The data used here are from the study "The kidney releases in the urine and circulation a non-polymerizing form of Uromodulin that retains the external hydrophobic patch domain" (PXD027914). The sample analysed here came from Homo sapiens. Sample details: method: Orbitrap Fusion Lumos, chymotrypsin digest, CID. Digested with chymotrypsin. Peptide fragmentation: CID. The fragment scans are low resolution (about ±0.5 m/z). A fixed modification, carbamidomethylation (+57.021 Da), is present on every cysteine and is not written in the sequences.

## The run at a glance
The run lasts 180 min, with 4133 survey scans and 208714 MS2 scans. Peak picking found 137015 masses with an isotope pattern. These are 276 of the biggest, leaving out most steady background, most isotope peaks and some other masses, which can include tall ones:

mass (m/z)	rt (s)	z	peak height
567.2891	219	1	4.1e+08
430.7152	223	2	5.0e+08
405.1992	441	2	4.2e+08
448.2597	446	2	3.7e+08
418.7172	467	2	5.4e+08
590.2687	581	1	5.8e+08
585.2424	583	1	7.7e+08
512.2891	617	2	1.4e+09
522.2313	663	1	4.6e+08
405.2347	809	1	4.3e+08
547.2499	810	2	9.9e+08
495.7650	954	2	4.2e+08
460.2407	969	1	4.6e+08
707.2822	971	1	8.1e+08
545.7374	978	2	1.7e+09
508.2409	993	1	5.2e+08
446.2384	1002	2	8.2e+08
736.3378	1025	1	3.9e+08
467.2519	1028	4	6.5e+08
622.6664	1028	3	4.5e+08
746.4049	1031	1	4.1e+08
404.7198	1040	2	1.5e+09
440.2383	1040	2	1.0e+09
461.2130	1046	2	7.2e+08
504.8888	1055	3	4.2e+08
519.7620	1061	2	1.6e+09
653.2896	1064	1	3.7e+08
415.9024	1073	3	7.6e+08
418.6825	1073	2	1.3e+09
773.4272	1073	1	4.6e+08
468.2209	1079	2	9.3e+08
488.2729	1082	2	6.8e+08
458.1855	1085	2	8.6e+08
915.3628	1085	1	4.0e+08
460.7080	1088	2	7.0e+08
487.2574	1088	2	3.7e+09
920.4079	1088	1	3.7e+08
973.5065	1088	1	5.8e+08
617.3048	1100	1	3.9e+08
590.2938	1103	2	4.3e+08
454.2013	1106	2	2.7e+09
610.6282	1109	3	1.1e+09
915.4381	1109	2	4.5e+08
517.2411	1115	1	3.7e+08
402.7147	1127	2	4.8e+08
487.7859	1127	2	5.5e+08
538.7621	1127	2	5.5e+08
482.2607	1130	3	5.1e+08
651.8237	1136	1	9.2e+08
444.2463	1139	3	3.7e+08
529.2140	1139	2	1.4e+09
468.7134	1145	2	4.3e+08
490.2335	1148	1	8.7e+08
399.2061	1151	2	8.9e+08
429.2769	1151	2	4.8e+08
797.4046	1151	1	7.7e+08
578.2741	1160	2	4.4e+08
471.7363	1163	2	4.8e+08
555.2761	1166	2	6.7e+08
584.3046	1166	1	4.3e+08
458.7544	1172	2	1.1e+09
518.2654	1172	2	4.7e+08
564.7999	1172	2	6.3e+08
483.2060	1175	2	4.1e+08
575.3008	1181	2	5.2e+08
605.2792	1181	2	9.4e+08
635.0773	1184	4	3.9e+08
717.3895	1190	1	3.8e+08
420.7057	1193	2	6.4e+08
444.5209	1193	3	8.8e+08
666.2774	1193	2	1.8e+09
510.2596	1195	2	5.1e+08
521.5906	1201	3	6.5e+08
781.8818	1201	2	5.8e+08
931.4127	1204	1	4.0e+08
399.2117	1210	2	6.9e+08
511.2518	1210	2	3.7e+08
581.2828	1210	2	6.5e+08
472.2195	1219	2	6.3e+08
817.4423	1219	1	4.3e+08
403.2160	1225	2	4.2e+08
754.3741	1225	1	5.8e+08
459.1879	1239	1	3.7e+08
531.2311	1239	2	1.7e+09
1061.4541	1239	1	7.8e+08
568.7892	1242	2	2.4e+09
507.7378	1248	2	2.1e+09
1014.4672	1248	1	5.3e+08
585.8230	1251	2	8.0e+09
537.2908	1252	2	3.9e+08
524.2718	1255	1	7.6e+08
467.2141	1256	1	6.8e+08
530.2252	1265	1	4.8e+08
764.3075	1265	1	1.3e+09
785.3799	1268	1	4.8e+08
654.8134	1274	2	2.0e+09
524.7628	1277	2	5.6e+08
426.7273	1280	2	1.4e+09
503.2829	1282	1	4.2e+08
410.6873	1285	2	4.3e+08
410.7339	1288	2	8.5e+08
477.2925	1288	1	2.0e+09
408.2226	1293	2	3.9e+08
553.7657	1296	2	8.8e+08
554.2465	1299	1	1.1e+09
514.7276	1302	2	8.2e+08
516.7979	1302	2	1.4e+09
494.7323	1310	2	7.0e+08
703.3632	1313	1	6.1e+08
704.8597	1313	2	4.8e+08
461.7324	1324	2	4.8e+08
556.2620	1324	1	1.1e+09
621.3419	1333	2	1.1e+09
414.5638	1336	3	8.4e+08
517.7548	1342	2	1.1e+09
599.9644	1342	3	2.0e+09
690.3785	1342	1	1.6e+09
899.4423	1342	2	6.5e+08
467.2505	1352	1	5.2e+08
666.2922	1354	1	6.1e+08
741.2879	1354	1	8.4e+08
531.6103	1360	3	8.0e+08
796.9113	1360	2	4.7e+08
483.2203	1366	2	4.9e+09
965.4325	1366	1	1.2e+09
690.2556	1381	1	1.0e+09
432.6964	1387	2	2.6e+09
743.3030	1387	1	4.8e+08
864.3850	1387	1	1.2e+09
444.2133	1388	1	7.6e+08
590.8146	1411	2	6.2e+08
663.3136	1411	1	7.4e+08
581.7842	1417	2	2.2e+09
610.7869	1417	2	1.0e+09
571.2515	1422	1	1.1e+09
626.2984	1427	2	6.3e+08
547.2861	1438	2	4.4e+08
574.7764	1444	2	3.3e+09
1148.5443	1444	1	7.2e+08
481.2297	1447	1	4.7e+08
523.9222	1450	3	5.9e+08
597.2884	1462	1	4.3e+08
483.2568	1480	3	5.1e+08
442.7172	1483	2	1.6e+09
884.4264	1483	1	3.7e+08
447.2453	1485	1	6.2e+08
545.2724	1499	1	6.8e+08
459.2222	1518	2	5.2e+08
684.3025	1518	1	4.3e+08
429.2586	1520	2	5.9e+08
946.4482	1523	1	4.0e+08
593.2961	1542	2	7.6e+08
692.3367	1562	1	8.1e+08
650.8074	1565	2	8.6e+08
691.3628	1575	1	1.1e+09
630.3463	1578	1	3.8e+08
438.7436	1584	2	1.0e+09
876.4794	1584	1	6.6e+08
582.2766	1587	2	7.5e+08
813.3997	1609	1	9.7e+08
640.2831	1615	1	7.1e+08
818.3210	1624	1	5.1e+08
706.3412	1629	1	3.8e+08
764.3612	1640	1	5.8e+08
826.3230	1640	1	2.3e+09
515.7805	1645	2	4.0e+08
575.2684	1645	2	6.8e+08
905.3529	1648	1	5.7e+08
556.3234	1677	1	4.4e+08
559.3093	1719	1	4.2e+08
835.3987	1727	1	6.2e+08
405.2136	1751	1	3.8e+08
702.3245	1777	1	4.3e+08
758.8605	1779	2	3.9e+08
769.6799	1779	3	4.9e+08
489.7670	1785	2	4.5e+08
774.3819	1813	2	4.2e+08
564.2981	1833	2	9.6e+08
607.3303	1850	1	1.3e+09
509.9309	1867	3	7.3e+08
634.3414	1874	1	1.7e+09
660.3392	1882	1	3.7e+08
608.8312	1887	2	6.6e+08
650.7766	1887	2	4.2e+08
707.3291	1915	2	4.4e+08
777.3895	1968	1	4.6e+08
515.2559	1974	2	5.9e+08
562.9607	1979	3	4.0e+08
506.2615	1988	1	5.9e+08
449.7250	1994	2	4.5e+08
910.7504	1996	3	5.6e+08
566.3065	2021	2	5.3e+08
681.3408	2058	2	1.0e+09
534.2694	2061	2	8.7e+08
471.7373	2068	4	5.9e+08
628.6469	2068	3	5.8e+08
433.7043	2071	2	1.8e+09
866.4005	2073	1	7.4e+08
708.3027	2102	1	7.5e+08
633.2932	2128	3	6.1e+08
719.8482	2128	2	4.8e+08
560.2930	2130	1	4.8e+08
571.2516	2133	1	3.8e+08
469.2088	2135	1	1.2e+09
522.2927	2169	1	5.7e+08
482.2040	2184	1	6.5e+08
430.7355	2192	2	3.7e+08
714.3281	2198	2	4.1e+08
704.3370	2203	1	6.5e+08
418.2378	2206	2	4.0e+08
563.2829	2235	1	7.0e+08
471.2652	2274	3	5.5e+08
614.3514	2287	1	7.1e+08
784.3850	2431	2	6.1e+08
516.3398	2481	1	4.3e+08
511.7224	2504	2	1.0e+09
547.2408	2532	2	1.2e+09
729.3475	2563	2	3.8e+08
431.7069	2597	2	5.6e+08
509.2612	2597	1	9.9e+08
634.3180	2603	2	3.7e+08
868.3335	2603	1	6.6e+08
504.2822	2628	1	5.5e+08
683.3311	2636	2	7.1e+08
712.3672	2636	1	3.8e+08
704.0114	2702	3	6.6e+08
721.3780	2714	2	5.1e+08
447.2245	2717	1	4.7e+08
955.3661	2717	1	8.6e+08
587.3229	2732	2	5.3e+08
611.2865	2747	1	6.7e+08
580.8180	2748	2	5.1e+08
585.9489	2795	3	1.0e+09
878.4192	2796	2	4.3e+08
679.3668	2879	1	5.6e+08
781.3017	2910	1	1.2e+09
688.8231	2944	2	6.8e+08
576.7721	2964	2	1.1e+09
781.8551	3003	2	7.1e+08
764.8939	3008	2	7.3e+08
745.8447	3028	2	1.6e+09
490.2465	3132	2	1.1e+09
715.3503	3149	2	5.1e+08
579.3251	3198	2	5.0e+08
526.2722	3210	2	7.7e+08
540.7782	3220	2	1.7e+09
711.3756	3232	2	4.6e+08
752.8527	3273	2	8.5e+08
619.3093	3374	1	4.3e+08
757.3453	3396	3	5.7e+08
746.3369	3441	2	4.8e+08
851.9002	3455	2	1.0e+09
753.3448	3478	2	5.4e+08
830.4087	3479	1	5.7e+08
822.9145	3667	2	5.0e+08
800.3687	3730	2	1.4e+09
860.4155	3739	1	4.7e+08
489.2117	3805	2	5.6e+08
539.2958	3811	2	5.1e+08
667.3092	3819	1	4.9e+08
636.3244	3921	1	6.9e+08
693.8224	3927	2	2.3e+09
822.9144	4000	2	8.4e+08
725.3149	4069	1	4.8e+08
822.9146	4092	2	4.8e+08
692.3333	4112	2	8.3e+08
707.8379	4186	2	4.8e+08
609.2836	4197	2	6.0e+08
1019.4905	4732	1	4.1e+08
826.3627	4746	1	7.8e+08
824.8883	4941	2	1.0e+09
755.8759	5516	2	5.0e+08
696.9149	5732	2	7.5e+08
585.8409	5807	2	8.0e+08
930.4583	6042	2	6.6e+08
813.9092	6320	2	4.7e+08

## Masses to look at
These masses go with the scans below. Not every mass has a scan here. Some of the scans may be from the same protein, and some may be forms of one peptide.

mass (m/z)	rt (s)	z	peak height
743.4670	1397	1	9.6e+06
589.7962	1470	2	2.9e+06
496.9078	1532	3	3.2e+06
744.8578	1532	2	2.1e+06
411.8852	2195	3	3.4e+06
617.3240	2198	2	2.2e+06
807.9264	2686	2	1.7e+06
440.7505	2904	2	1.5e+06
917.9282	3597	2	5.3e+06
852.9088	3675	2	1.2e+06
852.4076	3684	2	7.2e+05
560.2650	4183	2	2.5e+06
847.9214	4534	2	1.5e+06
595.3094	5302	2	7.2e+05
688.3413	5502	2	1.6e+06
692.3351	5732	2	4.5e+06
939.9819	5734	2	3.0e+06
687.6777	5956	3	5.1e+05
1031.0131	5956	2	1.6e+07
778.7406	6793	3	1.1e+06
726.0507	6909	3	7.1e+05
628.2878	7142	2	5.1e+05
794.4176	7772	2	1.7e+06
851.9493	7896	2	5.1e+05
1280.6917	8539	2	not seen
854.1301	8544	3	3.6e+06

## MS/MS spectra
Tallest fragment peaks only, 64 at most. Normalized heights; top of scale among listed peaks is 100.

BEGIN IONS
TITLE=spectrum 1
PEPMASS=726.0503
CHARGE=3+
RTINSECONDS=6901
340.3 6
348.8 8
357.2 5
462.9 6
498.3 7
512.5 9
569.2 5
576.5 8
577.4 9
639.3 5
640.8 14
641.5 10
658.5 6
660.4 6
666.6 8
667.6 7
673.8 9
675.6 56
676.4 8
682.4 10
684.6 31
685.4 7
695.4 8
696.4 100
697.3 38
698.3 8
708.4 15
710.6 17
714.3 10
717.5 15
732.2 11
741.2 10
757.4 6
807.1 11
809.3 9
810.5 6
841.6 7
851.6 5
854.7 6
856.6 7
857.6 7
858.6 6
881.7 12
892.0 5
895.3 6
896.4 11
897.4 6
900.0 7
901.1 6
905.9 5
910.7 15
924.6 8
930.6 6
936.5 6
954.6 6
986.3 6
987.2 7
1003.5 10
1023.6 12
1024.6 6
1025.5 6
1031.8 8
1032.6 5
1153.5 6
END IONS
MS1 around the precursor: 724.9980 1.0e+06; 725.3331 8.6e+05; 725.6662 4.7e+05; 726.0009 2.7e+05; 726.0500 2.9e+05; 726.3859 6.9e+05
Peak identities: 357.2 (y3+), 512.5 (b9++), 569.2 (b5+), 576.5 (b10++), 577.4 (y10++), 640.8 (b11++), 675.6 (b12-H2O++), 682.4 (b6+), 684.6 (b12++), 696.4 (y6+), 697.3 (y6+ 13C), 741.2 (b13++), 809.3 (y7+), 896.4 (y8+), 897.4 (y8+ 13C), 910.7 (b16++), 924.6 (b8+), 1023.6 (b9+), 1024.6 (b9+ 13C), 1025.5 (y9+), 1153.5 (y10+)
Assignment: RGIEILNQVQESLPELSNH (very strong, 99%)

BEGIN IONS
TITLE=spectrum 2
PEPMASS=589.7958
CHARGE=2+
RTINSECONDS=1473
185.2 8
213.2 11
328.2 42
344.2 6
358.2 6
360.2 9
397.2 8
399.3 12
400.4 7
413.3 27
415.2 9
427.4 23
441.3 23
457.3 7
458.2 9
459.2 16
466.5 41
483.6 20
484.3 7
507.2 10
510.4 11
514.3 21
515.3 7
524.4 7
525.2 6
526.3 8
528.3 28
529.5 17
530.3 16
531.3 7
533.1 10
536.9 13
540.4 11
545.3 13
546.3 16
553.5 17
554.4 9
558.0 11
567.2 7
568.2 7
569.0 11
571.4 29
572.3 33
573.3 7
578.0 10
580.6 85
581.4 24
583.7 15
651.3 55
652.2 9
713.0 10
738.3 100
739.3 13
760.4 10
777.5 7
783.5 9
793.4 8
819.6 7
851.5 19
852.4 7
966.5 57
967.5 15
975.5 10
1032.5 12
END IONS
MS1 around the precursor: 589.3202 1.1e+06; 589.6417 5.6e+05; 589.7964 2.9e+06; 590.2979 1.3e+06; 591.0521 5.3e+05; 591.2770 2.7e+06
Peak identities: 185.2 (a2+), 213.2 (b2+), 328.2 (b3+), 360.2 (y3+), 413.3 (a4+), 441.3 (b4+), 507.2 (y4+), 510.4 (b5-H2O+), 528.3 (b5+), 540.4 (y10++), 567.2 (b6-H2O+), 580.6 (precursor-H2O++), 651.3 (y6+), 652.2 (y6+ 13C), 738.3 (y7+), 739.3 (y7+ 13C), 819.6 (b8+), 851.5 (y8+), 852.4 (y8+ 13C), 966.5 (y9+), 967.5 (y9+ 13C), 975.5 (b9+), 1032.5 (b10+)
Assignment: VIDISGSM(ox)RGQ (very strong, 99%)

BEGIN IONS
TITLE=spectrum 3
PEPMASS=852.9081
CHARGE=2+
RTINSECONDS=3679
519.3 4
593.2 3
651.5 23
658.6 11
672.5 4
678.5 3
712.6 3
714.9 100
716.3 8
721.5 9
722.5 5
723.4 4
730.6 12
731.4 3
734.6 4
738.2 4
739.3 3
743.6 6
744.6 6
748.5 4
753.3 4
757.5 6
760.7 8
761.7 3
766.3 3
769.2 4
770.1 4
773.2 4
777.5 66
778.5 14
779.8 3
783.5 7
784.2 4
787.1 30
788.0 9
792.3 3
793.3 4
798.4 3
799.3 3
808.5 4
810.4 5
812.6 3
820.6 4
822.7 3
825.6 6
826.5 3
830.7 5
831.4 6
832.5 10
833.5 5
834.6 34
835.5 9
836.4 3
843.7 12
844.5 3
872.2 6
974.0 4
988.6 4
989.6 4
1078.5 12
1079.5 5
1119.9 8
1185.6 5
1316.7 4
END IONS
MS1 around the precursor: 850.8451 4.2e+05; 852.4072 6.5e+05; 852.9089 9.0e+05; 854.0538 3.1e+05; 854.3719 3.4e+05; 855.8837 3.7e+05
Peak identities: 658.6 (y12++), 716.3 (b7+), 721.5 (b14-H2O++), 730.6 (b14++), 773.2 (b8+), 787.1 (b15++), 832.5 (y7+), 833.5 (y7+ 13C), 843.7 (precursor-H2O++), 988.6 (y9+)
Assignment: TDGDPTEGVTDRSQIL selected as M+1 (very strong, 99%)

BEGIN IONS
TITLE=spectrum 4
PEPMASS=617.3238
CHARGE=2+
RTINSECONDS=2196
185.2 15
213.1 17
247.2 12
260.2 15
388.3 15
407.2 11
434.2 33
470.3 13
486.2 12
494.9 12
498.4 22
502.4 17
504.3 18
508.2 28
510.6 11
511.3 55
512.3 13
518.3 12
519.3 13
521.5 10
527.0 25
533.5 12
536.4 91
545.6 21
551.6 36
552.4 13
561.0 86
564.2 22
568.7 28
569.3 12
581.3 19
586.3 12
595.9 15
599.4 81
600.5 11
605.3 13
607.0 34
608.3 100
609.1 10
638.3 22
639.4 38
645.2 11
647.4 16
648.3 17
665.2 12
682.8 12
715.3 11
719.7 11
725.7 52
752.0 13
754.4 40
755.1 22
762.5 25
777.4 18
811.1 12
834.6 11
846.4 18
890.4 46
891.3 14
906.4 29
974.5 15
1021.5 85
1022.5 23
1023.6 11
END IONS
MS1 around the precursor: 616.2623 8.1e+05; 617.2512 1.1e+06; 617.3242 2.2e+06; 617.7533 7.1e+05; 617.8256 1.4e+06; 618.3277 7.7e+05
Peak identities: 185.2 (a2+), 213.1 (b2+), 260.2 (y2+), 388.3 (y3+), 502.4 (y4-NH3+ or y8-H2O++), 511.3 (y8++), 519.3 (y4+), 561.0 (y9++), 586.3 (b5+), 608.3 (precursor-H2O++), 648.3 (y5+), 715.3 (b6+), 777.4 (y6+), 846.4 (b7+), 906.4 (y7+), 974.5 (b8+), 1021.5 (y8+), 1022.5 (y8+ 13C)
Assignment: LVDEEEMKKL (very strong, 99%)

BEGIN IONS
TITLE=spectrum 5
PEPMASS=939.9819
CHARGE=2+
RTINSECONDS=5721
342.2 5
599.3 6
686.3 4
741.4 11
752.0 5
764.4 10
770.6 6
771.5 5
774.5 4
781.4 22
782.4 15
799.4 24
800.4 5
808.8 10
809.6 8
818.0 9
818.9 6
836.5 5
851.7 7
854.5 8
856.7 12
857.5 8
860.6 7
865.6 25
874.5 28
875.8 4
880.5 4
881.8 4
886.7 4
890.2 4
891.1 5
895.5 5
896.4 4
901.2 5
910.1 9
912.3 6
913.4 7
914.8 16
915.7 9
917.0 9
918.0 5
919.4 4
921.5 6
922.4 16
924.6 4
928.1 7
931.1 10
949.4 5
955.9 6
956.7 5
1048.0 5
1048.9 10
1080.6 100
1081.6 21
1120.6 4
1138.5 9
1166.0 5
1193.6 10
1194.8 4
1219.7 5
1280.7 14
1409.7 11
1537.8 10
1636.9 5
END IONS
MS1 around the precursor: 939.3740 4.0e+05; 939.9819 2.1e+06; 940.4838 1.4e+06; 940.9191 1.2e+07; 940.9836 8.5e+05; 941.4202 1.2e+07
Peak identities: 342.2 (b3+), 599.3 (b5+), 686.3 (b6+), 741.4 (y7+), 781.4 (b7-H2O+), 799.4 (b7+), 800.4 (b7+ 13C), 818.0 (b15++), 836.5 (y8-H2O+), 854.5 (y8+), 896.4 (b8+), 931.1 (precursor-H2O++), 1080.6 (y10+), 1081.6 (y10+ 13C), 1120.6 (b10-H2O+), 1138.5 (b10+), 1193.6 (y11+), 1194.8 (y11+ 13C), 1280.7 (y12+), 1409.7 (y13+), 1537.8 (y14+), 1636.9 (y15+)
Assignment: NQVQESLPELSNHASIL (very strong, 99%)

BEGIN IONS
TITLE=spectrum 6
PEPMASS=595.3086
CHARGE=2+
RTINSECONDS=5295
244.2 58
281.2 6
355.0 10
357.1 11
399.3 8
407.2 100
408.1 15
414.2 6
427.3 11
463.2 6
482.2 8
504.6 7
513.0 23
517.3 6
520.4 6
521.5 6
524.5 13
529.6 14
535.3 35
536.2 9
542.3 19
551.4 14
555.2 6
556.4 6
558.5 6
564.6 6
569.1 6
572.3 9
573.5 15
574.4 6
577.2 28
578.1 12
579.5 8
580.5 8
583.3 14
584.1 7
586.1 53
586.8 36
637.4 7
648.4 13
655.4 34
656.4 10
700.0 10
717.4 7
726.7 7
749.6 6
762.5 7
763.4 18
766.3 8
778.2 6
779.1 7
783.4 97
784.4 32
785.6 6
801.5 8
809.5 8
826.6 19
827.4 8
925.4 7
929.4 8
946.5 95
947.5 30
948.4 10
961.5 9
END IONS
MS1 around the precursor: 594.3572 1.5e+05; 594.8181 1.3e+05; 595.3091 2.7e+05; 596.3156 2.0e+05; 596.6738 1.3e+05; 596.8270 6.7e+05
Peak identities: 244.2 (y2+), 399.3 (a4+), 407.2 (y3+), 408.1 (y3+ 13C), 427.3 (b4+), 517.3 (y4-H2O+), 535.3 (y4+), 536.2 (y4+ 13C), 542.3 (b5+), 586.1 (precursor-H2O++), 637.4 (b6-H2O+), 648.4 (y5+), 655.4 (b6+), 656.4 (b6+ 13C), 763.4 (y6+), 766.3 (b7-NH3+), 783.4 (b7+), 784.4 (b7+ 13C), 929.4 (b8-NH3+), 946.5 (b8+), 947.5 (b8+ 13C)
Assignment: LVDVDLQYPQ (very strong, 99%)

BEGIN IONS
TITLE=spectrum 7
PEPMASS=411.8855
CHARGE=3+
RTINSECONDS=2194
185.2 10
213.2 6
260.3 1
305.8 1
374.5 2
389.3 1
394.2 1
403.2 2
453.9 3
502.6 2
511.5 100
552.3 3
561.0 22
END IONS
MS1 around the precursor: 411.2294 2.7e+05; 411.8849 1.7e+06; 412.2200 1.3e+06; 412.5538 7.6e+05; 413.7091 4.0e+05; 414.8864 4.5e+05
Same neutral mass as scan 4, at another charge and at about the same time. The peaks in common include that scan's b2+, y8++ and y9++.
Peak identities: 185.2 (a2+), 213.2 (b2+), 453.9 (y7++), 511.5 (y8++), 561.0 (y9++)
Assignment: LVDEEEMKKL (very strong, 99%)

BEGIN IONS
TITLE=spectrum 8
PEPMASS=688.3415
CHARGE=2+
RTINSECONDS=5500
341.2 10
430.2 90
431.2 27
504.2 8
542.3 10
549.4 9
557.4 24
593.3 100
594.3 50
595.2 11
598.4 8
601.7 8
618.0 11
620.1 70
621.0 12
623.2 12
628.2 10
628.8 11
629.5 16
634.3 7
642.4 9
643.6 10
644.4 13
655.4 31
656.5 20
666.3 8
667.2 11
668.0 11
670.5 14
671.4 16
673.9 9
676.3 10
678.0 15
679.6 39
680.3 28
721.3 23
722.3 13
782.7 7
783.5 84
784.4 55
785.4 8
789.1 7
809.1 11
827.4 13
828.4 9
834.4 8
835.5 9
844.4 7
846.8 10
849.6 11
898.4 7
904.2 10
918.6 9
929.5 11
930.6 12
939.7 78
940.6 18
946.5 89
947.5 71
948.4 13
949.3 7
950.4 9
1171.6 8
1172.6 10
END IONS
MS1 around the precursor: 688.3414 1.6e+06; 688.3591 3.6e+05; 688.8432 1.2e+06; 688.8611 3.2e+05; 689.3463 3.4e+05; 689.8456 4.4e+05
Relative to scan 6, this peptide measures about 186.07 Da heavier. The peaks in common include that scan's b5+, b6+, b7+ and b8+. Shifted by that mass: scan 6's y2+ to 430.2 (y4+ here), y3+ to 593.3 (y5+ here), y4+ to 721.3 (y6+ here), y5+ to 834.4 (y7+ here).
Peak identities: 430.2 (y4+), 431.2 (y4+ 13C), 542.3 (b5+), 593.3 (y5+), 594.3 (y5+ 13C), 655.4 (b6+), 679.6 (precursor-H2O++), 721.3 (y6+), 722.3 (y6+ 13C), 783.5 (b7+), 784.4 (b7+ 13C), 834.4 (y7+), 918.6 (a8+), 929.5 (b8-NH3+), 946.5 (b8+), 1171.6 (b10+)
Assignment: LVDVDLQYPQDA (very strong, 99%)

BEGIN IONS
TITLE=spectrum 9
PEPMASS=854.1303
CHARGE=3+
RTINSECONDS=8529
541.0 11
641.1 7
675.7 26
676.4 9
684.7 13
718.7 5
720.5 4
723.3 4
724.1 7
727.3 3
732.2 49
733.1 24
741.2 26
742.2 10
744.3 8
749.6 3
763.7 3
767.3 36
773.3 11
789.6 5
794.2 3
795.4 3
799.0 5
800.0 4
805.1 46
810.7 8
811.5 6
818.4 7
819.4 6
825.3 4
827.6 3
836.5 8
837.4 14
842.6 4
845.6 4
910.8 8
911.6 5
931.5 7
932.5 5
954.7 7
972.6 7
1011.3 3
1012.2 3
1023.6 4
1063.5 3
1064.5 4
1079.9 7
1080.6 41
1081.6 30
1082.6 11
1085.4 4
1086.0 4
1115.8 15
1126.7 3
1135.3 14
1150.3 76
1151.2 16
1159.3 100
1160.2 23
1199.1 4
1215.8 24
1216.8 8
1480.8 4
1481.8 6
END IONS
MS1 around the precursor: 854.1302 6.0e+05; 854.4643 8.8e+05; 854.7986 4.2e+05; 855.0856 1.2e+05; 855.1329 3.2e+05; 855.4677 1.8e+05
Relative to scan 1, the neutral mass is about 384.24 Da heavier. The peaks in common include that scan's b9+ and b12++. Shifted by that mass: that scan's y3+ to 741.2 (y7+ here), y6+ to 1080.6 (y10+ here).
Peak identities: 675.7 (b12-H2O++ or b12-NH3++), 684.7 (b12++), 723.3 (y7-H2O+), 732.2 (b13-H2O++ or b13-NH3++), 741.2 (y7+), 742.2 (y7+ 13C), 810.7 (b22+++ or y15-NH3++), 837.4 (y8-NH3+), 1023.6 (b9+), 1080.6 (y10+), 1081.6 (y10+ 13C), 1480.8 (b13+)
Assignment: RGIEILNQVQESLPELSNHASIL (strong, 90%)

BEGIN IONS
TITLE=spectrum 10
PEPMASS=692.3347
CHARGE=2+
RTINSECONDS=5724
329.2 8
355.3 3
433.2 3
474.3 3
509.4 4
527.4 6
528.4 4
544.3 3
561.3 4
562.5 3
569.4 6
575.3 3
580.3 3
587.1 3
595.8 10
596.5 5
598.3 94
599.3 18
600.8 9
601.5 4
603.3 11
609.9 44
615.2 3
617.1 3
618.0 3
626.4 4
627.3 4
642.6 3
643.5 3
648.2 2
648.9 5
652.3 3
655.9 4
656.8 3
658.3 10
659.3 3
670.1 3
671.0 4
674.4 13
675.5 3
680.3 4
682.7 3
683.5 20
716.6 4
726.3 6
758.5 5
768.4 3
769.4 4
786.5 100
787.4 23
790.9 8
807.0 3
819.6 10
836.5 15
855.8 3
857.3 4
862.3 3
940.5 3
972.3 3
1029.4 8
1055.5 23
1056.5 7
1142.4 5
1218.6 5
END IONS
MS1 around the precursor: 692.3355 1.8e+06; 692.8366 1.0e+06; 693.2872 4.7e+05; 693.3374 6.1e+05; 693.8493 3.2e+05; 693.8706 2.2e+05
Peak identities: 329.2 (y2+), 355.3 (b3+), 509.4 (b5-H2O+), 527.4 (b5+), 580.3 (y5-H2O+), 598.3 (y5+), 599.3 (y5+ 13C), 600.8 (b11-H2O++), 609.9 (b11++), 658.3 (b6+), 659.3 (b6+ 13C), 683.5 (precursor-H2O++), 726.3 (y6+), 768.4 (b7-H2O+), 769.4 (b7-NH3+), 786.5 (b7+), 787.4 (b7+ 13C), 857.3 (y7+), 940.5 (b9+), 1029.4 (y9+), 1055.5 (b10+), 1056.5 (b10+ 13C), 1142.4 (y10+), 1218.6 (b11+)
Assignment: KILGDMQPGDYF (very strong, 99%)

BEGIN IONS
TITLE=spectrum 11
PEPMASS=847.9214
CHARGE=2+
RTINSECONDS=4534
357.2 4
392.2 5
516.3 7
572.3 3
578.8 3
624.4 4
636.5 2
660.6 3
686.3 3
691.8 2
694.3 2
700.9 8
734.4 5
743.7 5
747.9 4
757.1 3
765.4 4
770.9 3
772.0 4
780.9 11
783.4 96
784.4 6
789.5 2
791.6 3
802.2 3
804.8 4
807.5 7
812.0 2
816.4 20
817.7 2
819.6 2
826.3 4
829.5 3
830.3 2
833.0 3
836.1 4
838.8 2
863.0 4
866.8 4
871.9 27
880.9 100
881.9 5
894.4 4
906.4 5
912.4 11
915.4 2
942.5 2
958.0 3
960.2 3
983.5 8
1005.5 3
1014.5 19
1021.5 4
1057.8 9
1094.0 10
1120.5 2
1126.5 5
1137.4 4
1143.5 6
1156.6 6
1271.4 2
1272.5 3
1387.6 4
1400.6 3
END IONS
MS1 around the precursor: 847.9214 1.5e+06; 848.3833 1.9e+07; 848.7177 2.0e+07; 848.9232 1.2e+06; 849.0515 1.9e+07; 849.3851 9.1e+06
Peak identities: 789.5 (b7+), 906.4 (y7+), 1021.5 (y8+), 1120.5 (y9+)
Assignment: SITCLVDEEEMKKL (strong, 90%)

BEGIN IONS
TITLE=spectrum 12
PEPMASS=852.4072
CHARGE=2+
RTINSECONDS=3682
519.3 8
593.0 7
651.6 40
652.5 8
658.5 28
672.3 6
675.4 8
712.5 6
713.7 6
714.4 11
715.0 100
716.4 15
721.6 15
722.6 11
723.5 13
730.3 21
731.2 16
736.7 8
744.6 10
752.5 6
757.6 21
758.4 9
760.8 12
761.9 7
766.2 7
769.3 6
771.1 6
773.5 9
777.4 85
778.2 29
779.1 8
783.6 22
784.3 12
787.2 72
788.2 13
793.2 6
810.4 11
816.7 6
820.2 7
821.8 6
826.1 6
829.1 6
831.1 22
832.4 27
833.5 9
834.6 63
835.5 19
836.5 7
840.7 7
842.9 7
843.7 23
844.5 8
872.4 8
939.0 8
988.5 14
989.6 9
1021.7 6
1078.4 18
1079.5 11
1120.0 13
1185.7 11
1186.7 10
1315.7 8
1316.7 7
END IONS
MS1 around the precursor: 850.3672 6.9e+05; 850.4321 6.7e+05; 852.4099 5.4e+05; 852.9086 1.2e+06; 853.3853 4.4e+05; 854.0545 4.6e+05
Peak identities: 658.5 (y12++), 714.4 (y6-NH3+), 716.4 (b7+), 744.6 (y14++), 787.2 (b15++), 832.4 (y7+), 833.5 (y7+ 13C), 843.7 (precursor-H2O++), 872.4 (b9+), 988.5 (y9+), 989.6 (y9+ 13C), 1315.7 (y12+), 1316.7 (y12+ 13C)
Assignment: TDGDPTEGVTDRSQIL (very strong, 98%)

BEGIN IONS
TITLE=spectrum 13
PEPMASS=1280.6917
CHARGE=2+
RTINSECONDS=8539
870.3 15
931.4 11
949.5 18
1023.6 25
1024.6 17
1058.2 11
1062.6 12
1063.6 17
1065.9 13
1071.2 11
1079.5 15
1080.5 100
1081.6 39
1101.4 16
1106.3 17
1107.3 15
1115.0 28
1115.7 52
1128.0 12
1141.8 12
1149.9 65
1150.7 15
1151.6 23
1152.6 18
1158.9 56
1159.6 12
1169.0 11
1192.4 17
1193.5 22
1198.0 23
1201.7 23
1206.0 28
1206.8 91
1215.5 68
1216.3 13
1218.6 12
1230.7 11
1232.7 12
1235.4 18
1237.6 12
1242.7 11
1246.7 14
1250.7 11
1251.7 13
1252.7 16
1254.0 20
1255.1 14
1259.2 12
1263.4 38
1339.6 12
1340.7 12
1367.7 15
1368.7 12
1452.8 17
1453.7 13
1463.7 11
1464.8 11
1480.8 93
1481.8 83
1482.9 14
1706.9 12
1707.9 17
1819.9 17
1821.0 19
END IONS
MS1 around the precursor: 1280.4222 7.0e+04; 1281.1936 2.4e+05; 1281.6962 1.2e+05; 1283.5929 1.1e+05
The same neutral mass as scan 9, at another charge and at about the same time. Shared peaks include scan 9's b9+, b13+ and y10+.
Peak identities: 1023.6 (b9+), 1024.6 (b9+ 13C), 1080.5 (y10+), 1081.6 (y10+ 13C), 1151.6 (b10+), 1152.6 (b10+ 13C), 1193.5 (y11+), 1252.7 (a11+), 1367.7 (b12+), 1368.7 (b12+ 13C), 1463.7 (b13-NH3+), 1464.8 (b13-NH3+ 13C), 1480.8 (b13+), 1481.8 (b13+ 13C), 1706.9 (b15+), 1819.9 (b16+), 1821.0 (b16+ 13C)
Assignment: RGIEILNQVQESLPELSNHASIL (strong, 90%)

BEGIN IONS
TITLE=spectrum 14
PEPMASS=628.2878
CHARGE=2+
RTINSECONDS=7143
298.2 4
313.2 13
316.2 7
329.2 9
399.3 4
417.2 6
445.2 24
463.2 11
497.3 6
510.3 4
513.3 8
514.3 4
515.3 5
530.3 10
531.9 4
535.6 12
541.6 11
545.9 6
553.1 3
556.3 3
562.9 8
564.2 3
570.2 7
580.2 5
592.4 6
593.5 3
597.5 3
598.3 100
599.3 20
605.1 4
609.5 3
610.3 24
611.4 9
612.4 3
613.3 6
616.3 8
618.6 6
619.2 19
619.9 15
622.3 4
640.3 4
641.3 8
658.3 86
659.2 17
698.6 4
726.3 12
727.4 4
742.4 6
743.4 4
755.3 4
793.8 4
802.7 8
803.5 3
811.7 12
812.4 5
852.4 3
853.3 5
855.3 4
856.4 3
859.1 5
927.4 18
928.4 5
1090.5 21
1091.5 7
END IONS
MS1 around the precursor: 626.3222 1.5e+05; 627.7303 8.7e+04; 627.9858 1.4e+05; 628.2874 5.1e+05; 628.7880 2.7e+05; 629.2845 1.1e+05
Against scan 10, the neutral mass is about 128.09 Da lighter. Shared peaks include scan 10's y2+, y5+ and y6+. Shifted by that mass: that scan's b5+ to 399.3 (b4+ here), b6+ to 530.3 (b5+ here), b7+ to 658.3 (b6+ here), b9+ to 812.4 (b8+ here), b10+ to 927.4 (b9+ here).
Peak identities: 329.2 (y2+), 399.3 (b4+), 530.3 (b5+), 580.2 (y5-H2O+), 598.3 (y5+), 599.3 (y5+ 13C), 619.2 (precursor-H2O++), 640.3 (b6-H2O+), 641.3 (b6-NH3+), 658.3 (b6+), 659.2 (b6+ 13C), 726.3 (y6+), 755.3 (b7+), 812.4 (b8+), 927.4 (b9+), 928.4 (b9+ 13C), 1090.5 (b10+), 1091.5 (b10+ 13C)
Assignment: ILGDMQPGDYF (very strong, 99%)

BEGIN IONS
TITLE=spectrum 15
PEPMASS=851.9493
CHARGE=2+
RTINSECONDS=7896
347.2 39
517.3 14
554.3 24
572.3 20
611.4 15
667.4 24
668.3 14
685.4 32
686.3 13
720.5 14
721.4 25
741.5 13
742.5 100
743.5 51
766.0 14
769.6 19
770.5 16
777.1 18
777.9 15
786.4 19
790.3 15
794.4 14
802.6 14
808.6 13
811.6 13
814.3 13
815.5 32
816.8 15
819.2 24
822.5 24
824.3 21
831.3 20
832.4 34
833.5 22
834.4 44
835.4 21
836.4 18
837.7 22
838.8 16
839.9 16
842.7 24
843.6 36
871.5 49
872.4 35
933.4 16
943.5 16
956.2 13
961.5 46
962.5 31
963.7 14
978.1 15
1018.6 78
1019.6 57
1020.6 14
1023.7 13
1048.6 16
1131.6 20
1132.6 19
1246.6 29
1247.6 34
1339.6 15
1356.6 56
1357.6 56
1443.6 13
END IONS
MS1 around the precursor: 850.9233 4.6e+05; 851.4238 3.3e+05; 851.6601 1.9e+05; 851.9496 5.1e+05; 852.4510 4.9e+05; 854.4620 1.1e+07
Peak identities: 347.2 (y3+), 517.3 (y5+), 554.3 (b5-H2O+), 572.3 (b5+), 667.4 (b6-H2O+), 668.3 (b6-H2O+ 13C), 685.4 (b6+), 686.3 (b6+ 13C), 742.5 (y7+), 743.5 (y7+ 13C), 786.4 (b14++), 814.3 (b7-H2O+), 832.4 (b7+), 833.5 (b7+ 13C), 871.5 (y8+), 872.4 (y8+ 13C), 943.5 (b8-H2O+), 961.5 (b8+), 962.5 (b8+ 13C), 1018.6 (y9+), 1019.6 (y9+ 13C), 1131.6 (y10+), 1246.6 (y11+), 1339.6 (b12-NH3+), 1356.6 (b12+), 1357.6 (b12+ 13C), 1443.6 (b13+)
Assignment: EIDVDIFEPQGISKL (very strong, 99%)

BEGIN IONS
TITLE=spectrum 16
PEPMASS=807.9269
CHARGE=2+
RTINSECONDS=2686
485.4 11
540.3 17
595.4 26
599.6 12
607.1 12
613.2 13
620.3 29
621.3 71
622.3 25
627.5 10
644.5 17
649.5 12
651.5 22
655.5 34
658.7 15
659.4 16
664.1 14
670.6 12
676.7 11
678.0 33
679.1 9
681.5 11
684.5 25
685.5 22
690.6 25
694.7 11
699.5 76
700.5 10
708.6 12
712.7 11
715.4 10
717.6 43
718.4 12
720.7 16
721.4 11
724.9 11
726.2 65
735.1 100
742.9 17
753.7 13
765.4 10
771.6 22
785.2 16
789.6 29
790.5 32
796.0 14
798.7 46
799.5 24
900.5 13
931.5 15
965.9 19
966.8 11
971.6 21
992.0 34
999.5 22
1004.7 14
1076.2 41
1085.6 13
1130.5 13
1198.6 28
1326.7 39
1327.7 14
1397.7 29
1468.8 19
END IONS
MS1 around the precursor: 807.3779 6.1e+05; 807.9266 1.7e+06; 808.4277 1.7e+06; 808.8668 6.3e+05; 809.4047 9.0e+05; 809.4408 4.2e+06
Peak identities: 485.4 (b5+), 595.4 (b6-H2O+), 644.5 (y6+), 684.5 (b7+), 699.5 (b14++), 715.4 (y7+), 735.1 (b15++), 771.6 (b8+), 798.7 (precursor-H2O++), 900.5 (b9+), 931.5 (y9+), 971.6 (b10+), 1085.6 (b11+), 1130.5 (y11+), 1198.6 (b12+), 1326.7 (b13+), 1327.7 (b13+ 13C), 1397.7 (b14+), 1468.8 (b15+)
Assignment: KGSLVQASEANLQAAQ (very strong, 99%)

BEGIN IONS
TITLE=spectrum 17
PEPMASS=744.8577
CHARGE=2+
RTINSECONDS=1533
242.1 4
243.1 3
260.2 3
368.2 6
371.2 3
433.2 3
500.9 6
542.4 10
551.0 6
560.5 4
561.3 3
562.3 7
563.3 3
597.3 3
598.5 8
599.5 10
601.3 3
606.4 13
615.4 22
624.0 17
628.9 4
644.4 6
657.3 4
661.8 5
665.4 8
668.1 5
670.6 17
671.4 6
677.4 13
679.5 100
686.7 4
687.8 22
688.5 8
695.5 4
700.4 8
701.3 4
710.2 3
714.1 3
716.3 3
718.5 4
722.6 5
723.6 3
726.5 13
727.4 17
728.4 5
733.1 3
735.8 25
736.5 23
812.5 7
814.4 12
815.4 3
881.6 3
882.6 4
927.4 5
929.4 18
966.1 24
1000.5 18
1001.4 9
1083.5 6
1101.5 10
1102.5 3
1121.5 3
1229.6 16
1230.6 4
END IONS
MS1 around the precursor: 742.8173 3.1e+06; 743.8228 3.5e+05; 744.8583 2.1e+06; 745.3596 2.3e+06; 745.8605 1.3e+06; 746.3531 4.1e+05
Peak identities: 260.2 (y2+), 371.2 (y3-NH3+), 433.2 (b3+), 542.4 (y5-H2O+ or b9-H2O++), 560.5 (y5+), 562.3 (b4+), 563.3 (b4+ 13C), 615.4 (b10++), 657.3 (y6-H2O+), 677.4 (b5+), 679.5 (b11++), 735.8 (precursor-H2O++), 812.5 (y7+), 814.4 (b6+), 815.4 (b6+ 13C), 927.4 (y8+), 929.4 (b7+), 1000.5 (b8+), 1001.4 (b8+ 13C), 1083.5 (b9-H2O+), 1101.5 (b9+), 1102.5 (b9+ 13C), 1229.6 (b10+), 1230.6 (b10+ 13C)
Assignment: RIYEDHDATQQL (very strong, 99%)

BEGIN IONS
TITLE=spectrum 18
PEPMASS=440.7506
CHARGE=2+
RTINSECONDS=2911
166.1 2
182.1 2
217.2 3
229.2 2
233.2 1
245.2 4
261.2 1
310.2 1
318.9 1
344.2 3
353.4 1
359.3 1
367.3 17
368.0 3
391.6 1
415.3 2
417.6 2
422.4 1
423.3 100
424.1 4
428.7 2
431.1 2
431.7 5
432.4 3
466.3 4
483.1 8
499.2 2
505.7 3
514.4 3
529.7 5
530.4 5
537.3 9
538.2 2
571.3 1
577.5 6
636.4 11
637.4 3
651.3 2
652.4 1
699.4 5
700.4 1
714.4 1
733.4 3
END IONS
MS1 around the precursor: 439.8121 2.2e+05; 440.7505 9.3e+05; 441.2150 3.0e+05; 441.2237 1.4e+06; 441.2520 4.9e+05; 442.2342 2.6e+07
Peak identities: 182.1 (y1+), 217.2 (a2+), 245.2 (b2+), 310.2 (y2+), 344.2 (b3+), 367.3 (y3+), 415.3 (b4+), 466.3 (y4+), 514.4 (b5+), 537.3 (y5+), 538.2 (y5+ 13C), 636.4 (y6+), 637.4 (y6+ 13C), 699.4 (b7+), 700.4 (b7+ 13C), 733.4 (y7+)
Assignment: FPVAVGKY (very strong, 99%)

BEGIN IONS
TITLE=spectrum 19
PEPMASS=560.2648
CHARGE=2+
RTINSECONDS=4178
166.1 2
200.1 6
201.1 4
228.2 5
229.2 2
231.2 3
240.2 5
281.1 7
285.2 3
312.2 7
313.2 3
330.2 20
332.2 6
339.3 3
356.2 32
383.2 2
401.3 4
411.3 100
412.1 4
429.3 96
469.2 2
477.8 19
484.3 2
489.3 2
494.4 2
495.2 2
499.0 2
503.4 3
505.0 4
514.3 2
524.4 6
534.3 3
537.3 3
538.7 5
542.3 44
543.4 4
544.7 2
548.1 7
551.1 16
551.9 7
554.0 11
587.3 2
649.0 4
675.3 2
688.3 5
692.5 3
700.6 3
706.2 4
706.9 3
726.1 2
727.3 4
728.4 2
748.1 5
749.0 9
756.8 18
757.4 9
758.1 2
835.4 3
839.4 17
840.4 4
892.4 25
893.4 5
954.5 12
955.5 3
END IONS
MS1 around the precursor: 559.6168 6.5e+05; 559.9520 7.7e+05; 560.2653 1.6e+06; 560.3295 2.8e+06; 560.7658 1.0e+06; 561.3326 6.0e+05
Peak identities: 166.1 (y1+), 200.1 (a2+), 228.2 (b2+), 281.1 (y2+), 285.2 (b3+), 411.3 (b8-H2O++), 477.8 (b9++), 489.3 (b5+), 551.1 (precursor-H2O++), 688.3 (y6+), 835.4 (y7+), 839.4 (b8+), 840.4 (b8+ 13C), 892.4 (y8+), 893.4 (y8+ 13C), 954.5 (b9+), 955.5 (b9+ 13C)
Assignment: NLGFGHNVDF (very strong, 99%)

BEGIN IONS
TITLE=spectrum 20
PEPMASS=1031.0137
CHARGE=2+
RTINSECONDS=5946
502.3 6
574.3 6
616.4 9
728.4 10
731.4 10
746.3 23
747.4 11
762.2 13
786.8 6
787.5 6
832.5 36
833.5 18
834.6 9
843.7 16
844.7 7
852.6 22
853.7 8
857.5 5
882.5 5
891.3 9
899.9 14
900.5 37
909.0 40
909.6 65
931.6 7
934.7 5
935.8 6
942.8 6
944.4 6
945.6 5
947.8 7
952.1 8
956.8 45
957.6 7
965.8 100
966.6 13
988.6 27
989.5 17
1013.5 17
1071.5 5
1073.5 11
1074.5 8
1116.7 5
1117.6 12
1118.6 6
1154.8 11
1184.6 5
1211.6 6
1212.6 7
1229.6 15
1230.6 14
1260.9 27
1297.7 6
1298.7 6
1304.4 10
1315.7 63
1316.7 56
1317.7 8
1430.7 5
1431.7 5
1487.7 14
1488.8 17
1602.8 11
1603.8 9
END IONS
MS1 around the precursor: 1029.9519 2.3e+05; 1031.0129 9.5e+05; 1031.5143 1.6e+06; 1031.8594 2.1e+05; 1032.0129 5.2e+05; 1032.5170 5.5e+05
Against scan 12, the neutral mass is about 357.21 Da heavier. Shared peaks include scan 12's y7+, y9+ and y12+. Moved by the same mass: that scan's b7+ to 1073.5 (b10+ here), b9+ to 1229.6 (b12+ here).
Peak identities: 574.3 (b5+), 616.4 (y5+), 728.4 (b7-H2O+), 731.4 (y6+), 746.3 (b7+), 747.4 (b7+ 13C), 832.5 (y7+), 833.5 (y7+ 13C), 852.6 (y16++), 909.0 (y17++ or b17++), 931.6 (y8+), 944.4 (b9+), 965.8 (b18++ or y18-H2O++), 988.6 (y9+), 989.5 (y9+ 13C), 1073.5 (b10+), 1074.5 (b10+ 13C), 1117.6 (y10+), 1118.6 (y10+ 13C), 1211.6 (b12-H2O+), 1212.6 (b12-NH3+), 1229.6 (b12+), 1230.6 (b12+ 13C), 1297.7 (y12-H2O+), 1315.7 (y12+), 1316.7 (y12+ 13C), 1430.7 (y13+), 1431.7 (y13+ 13C), 1487.7 (y14+), 1602.8 (y15+), 1603.8 (y15+ 13C)
Assignment: IMLTDGDPTEGVTDRSQIL (very strong, 99%)

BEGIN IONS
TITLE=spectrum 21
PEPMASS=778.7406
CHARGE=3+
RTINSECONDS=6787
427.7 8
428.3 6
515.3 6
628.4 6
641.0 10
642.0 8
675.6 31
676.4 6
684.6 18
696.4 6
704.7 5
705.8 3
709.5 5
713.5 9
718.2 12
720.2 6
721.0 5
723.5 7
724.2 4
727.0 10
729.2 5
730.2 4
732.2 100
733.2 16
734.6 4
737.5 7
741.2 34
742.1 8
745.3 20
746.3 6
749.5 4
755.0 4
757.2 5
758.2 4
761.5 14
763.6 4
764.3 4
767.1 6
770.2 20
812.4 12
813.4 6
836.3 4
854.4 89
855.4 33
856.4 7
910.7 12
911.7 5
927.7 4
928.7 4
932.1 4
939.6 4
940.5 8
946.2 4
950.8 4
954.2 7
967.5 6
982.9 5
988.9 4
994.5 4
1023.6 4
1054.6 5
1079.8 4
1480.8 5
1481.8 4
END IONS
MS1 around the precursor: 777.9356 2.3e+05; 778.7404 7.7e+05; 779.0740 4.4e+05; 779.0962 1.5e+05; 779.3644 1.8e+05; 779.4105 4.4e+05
Relative to scan 1, this peptide measures about 158.07 Da heavier. Shared peaks include scan 1's b9+, b11++, b12++, b13++ and b16++. Shifted by that mass: scan 1's y3+ to 515.3 (y5+ here), y6+ to 854.4 (y8+ here), y7+ to 967.5 (y9+ here), y8+ to 1054.6 (y10+ here).
Peak identities: 515.3 (y5+), 628.4 (y6+), 641.0 (b11++), 675.6 (b12-H2O++), 684.6 (b12++), 732.2 (b13-H2O++), 741.2 (b13++), 770.2 (y14++), 836.3 (y8-H2O+), 854.4 (y8+), 855.4 (y8+ 13C), 910.7 (b16++), 954.2 (b17++), 967.5 (y9+), 1023.6 (b9+), 1054.6 (y10+), 1079.8 (b19++), 1480.8 (b13+), 1481.8 (b13+ 13C)
Assignment: RGIEILNQVQESLPELSNHAS (very strong, 99%)

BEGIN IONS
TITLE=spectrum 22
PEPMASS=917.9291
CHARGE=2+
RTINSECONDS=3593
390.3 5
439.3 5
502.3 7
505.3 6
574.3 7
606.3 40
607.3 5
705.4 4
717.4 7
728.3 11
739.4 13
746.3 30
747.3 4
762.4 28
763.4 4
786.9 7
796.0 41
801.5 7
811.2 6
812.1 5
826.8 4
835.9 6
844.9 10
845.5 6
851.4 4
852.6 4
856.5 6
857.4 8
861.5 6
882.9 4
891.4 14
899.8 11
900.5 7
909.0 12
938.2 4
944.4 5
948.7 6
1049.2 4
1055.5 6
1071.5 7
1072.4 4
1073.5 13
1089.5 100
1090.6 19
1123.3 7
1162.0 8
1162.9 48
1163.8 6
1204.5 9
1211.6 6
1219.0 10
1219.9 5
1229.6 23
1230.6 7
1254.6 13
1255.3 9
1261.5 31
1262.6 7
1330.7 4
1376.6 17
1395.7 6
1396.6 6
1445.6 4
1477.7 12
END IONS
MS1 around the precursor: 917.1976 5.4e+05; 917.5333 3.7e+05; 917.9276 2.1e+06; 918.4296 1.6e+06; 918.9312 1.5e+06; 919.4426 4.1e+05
Relative to scan 20, this peptide measures about 226.17 Da lighter. Recurring here: scan 20's b5+, b7+, b9+, b10+ and b12+. Moved by the same mass: scan 20's y5+ to 390.3 (y3+ here), y6+ to 505.3 (y4+ here), y7+ to 606.3 (y5+ here), y8+ to 705.4 (y6+ here), y9+ to 762.4 (y7+ here).
Peak identities: 390.3 (y3+), 505.3 (y4+), 574.3 (b5+), 606.3 (y5+), 607.3 (y5+ 13C), 705.4 (y6+), 728.3 (b7-H2O+), 739.4 (y14++), 746.3 (b7+), 747.3 (b7+ 13C), 762.4 (y7+), 763.4 (y7+ 13C), 796.0 (y15++), 844.9 (b16++), 861.5 (y16++), 891.4 (y8+), 909.0 (precursor-H2O++), 944.4 (b9+), 1055.5 (b10-H2O+), 1071.5 (y10-H2O+), 1073.5 (b10+), 1089.5 (y10+), 1090.6 (y10+ 13C), 1204.5 (y11+), 1211.6 (b12-H2O+), 1229.6 (b12+), 1230.6 (b12+ 13C), 1261.5 (y12+), 1262.6 (y12+ 13C), 1330.7 (b13+), 1376.6 (y13+), 1445.6 (b14+), 1477.7 (y14+)
Assignment: IMLTDGDPTEGVTDRSQ (very strong, 99%)

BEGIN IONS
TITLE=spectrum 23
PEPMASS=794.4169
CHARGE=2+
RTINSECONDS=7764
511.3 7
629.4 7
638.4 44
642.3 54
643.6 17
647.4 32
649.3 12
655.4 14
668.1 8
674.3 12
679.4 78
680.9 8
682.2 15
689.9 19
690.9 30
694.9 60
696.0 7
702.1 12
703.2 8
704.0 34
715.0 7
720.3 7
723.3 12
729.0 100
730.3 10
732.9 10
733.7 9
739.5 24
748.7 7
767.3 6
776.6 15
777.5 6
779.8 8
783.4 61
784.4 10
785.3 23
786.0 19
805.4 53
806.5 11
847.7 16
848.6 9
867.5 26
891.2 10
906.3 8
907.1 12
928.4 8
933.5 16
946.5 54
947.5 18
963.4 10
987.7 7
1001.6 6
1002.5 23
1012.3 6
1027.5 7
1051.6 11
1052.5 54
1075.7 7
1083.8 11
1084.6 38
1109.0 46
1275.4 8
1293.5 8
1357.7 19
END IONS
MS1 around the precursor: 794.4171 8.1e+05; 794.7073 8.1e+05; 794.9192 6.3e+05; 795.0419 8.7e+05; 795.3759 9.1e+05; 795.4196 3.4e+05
Relative to scan 8, the neutral mass is about 212.15 Da heavier. The peaks in common include that scan's b6+, b7+ and b8+. Shifted by that mass: scan 8's y4+ to 642.3 (y6+ here), y5+ to 805.4 (y7+ here), y6+ to 933.5 (y8+ here).
Peak identities: 642.3 (y6+), 655.4 (b6+), 783.4 (b7+), 784.4 (b7+ 13C), 805.4 (y7+), 806.5 (y7+ 13C), 933.5 (y8+), 946.5 (b8+), 947.5 (b8+ 13C), 1357.7 (b12+)
Assignment: LVDVDLQYPQDAVL (strong, 90%)

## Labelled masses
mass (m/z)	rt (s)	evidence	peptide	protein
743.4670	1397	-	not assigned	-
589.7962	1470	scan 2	VIDISGSM(ox)RGQ	ITIH1
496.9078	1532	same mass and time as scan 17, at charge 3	RIYEDHDATQQL	ITIH1
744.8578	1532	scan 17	RIYEDHDATQQL	ITIH1
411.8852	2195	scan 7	LVDEEEMKKL	ITIH1
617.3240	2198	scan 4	LVDEEEMKKL	ITIH1
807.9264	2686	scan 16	KGSLVQASEANLQAAQ	ITIH1
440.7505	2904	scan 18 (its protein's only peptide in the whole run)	FPVAVGKY	CFHR3 (or a close relative) (rests on one peptide)
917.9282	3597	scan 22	IMLTDGDPTEGVTDRSQ	ITIH1
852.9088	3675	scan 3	TDGDPTEGVTDRSQIL selected as M+1	ITIH1
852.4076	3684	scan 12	TDGDPTEGVTDRSQIL	ITIH1
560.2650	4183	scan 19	NLGFGHNVDF	ITIH1
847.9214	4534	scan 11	SITCLVDEEEMKKL	ITIH1
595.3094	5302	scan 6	LVDVDLQYPQ	ITIH1
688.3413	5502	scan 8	LVDVDLQYPQDA	ITIH1
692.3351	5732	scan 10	KILGDMQPGDYF	ITIH1
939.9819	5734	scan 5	NQVQESLPELSNHASIL	ITIH1
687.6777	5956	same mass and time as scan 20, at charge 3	IMLTDGDPTEGVTDRSQIL	ITIH1
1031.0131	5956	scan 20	IMLTDGDPTEGVTDRSQIL	ITIH1
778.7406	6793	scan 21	RGIEILNQVQESLPELSNHAS	ITIH1
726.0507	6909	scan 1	RGIEILNQVQESLPELSNH	ITIH1
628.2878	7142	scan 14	ILGDMQPGDYF	ITIH1
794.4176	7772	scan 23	LVDVDLQYPQDAVL	ITIH1
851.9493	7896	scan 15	EIDVDIFEPQGISKL	ITIH1
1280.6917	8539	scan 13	RGIEILNQVQESLPELSNHASIL	ITIH1
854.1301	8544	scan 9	RGIEILNQVQESLPELSNHASIL	ITIH1

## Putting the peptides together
- Scans 1, 2, 3, 4, 5, 6, 7, 8, 9, 10, 11, 12, 13, 14, 15, 16, 17, 19, 20, 21, 22 and 23: 19 peptides of Inter-alpha-trypsin inhibitor heavy chain H1 (ITIH1, P19827). These scans cover residues 191-205, 296-306, 317-328, 341-356, 376-417, 432-441, 457-468, 480-493 and 537-550 of its 911 residues.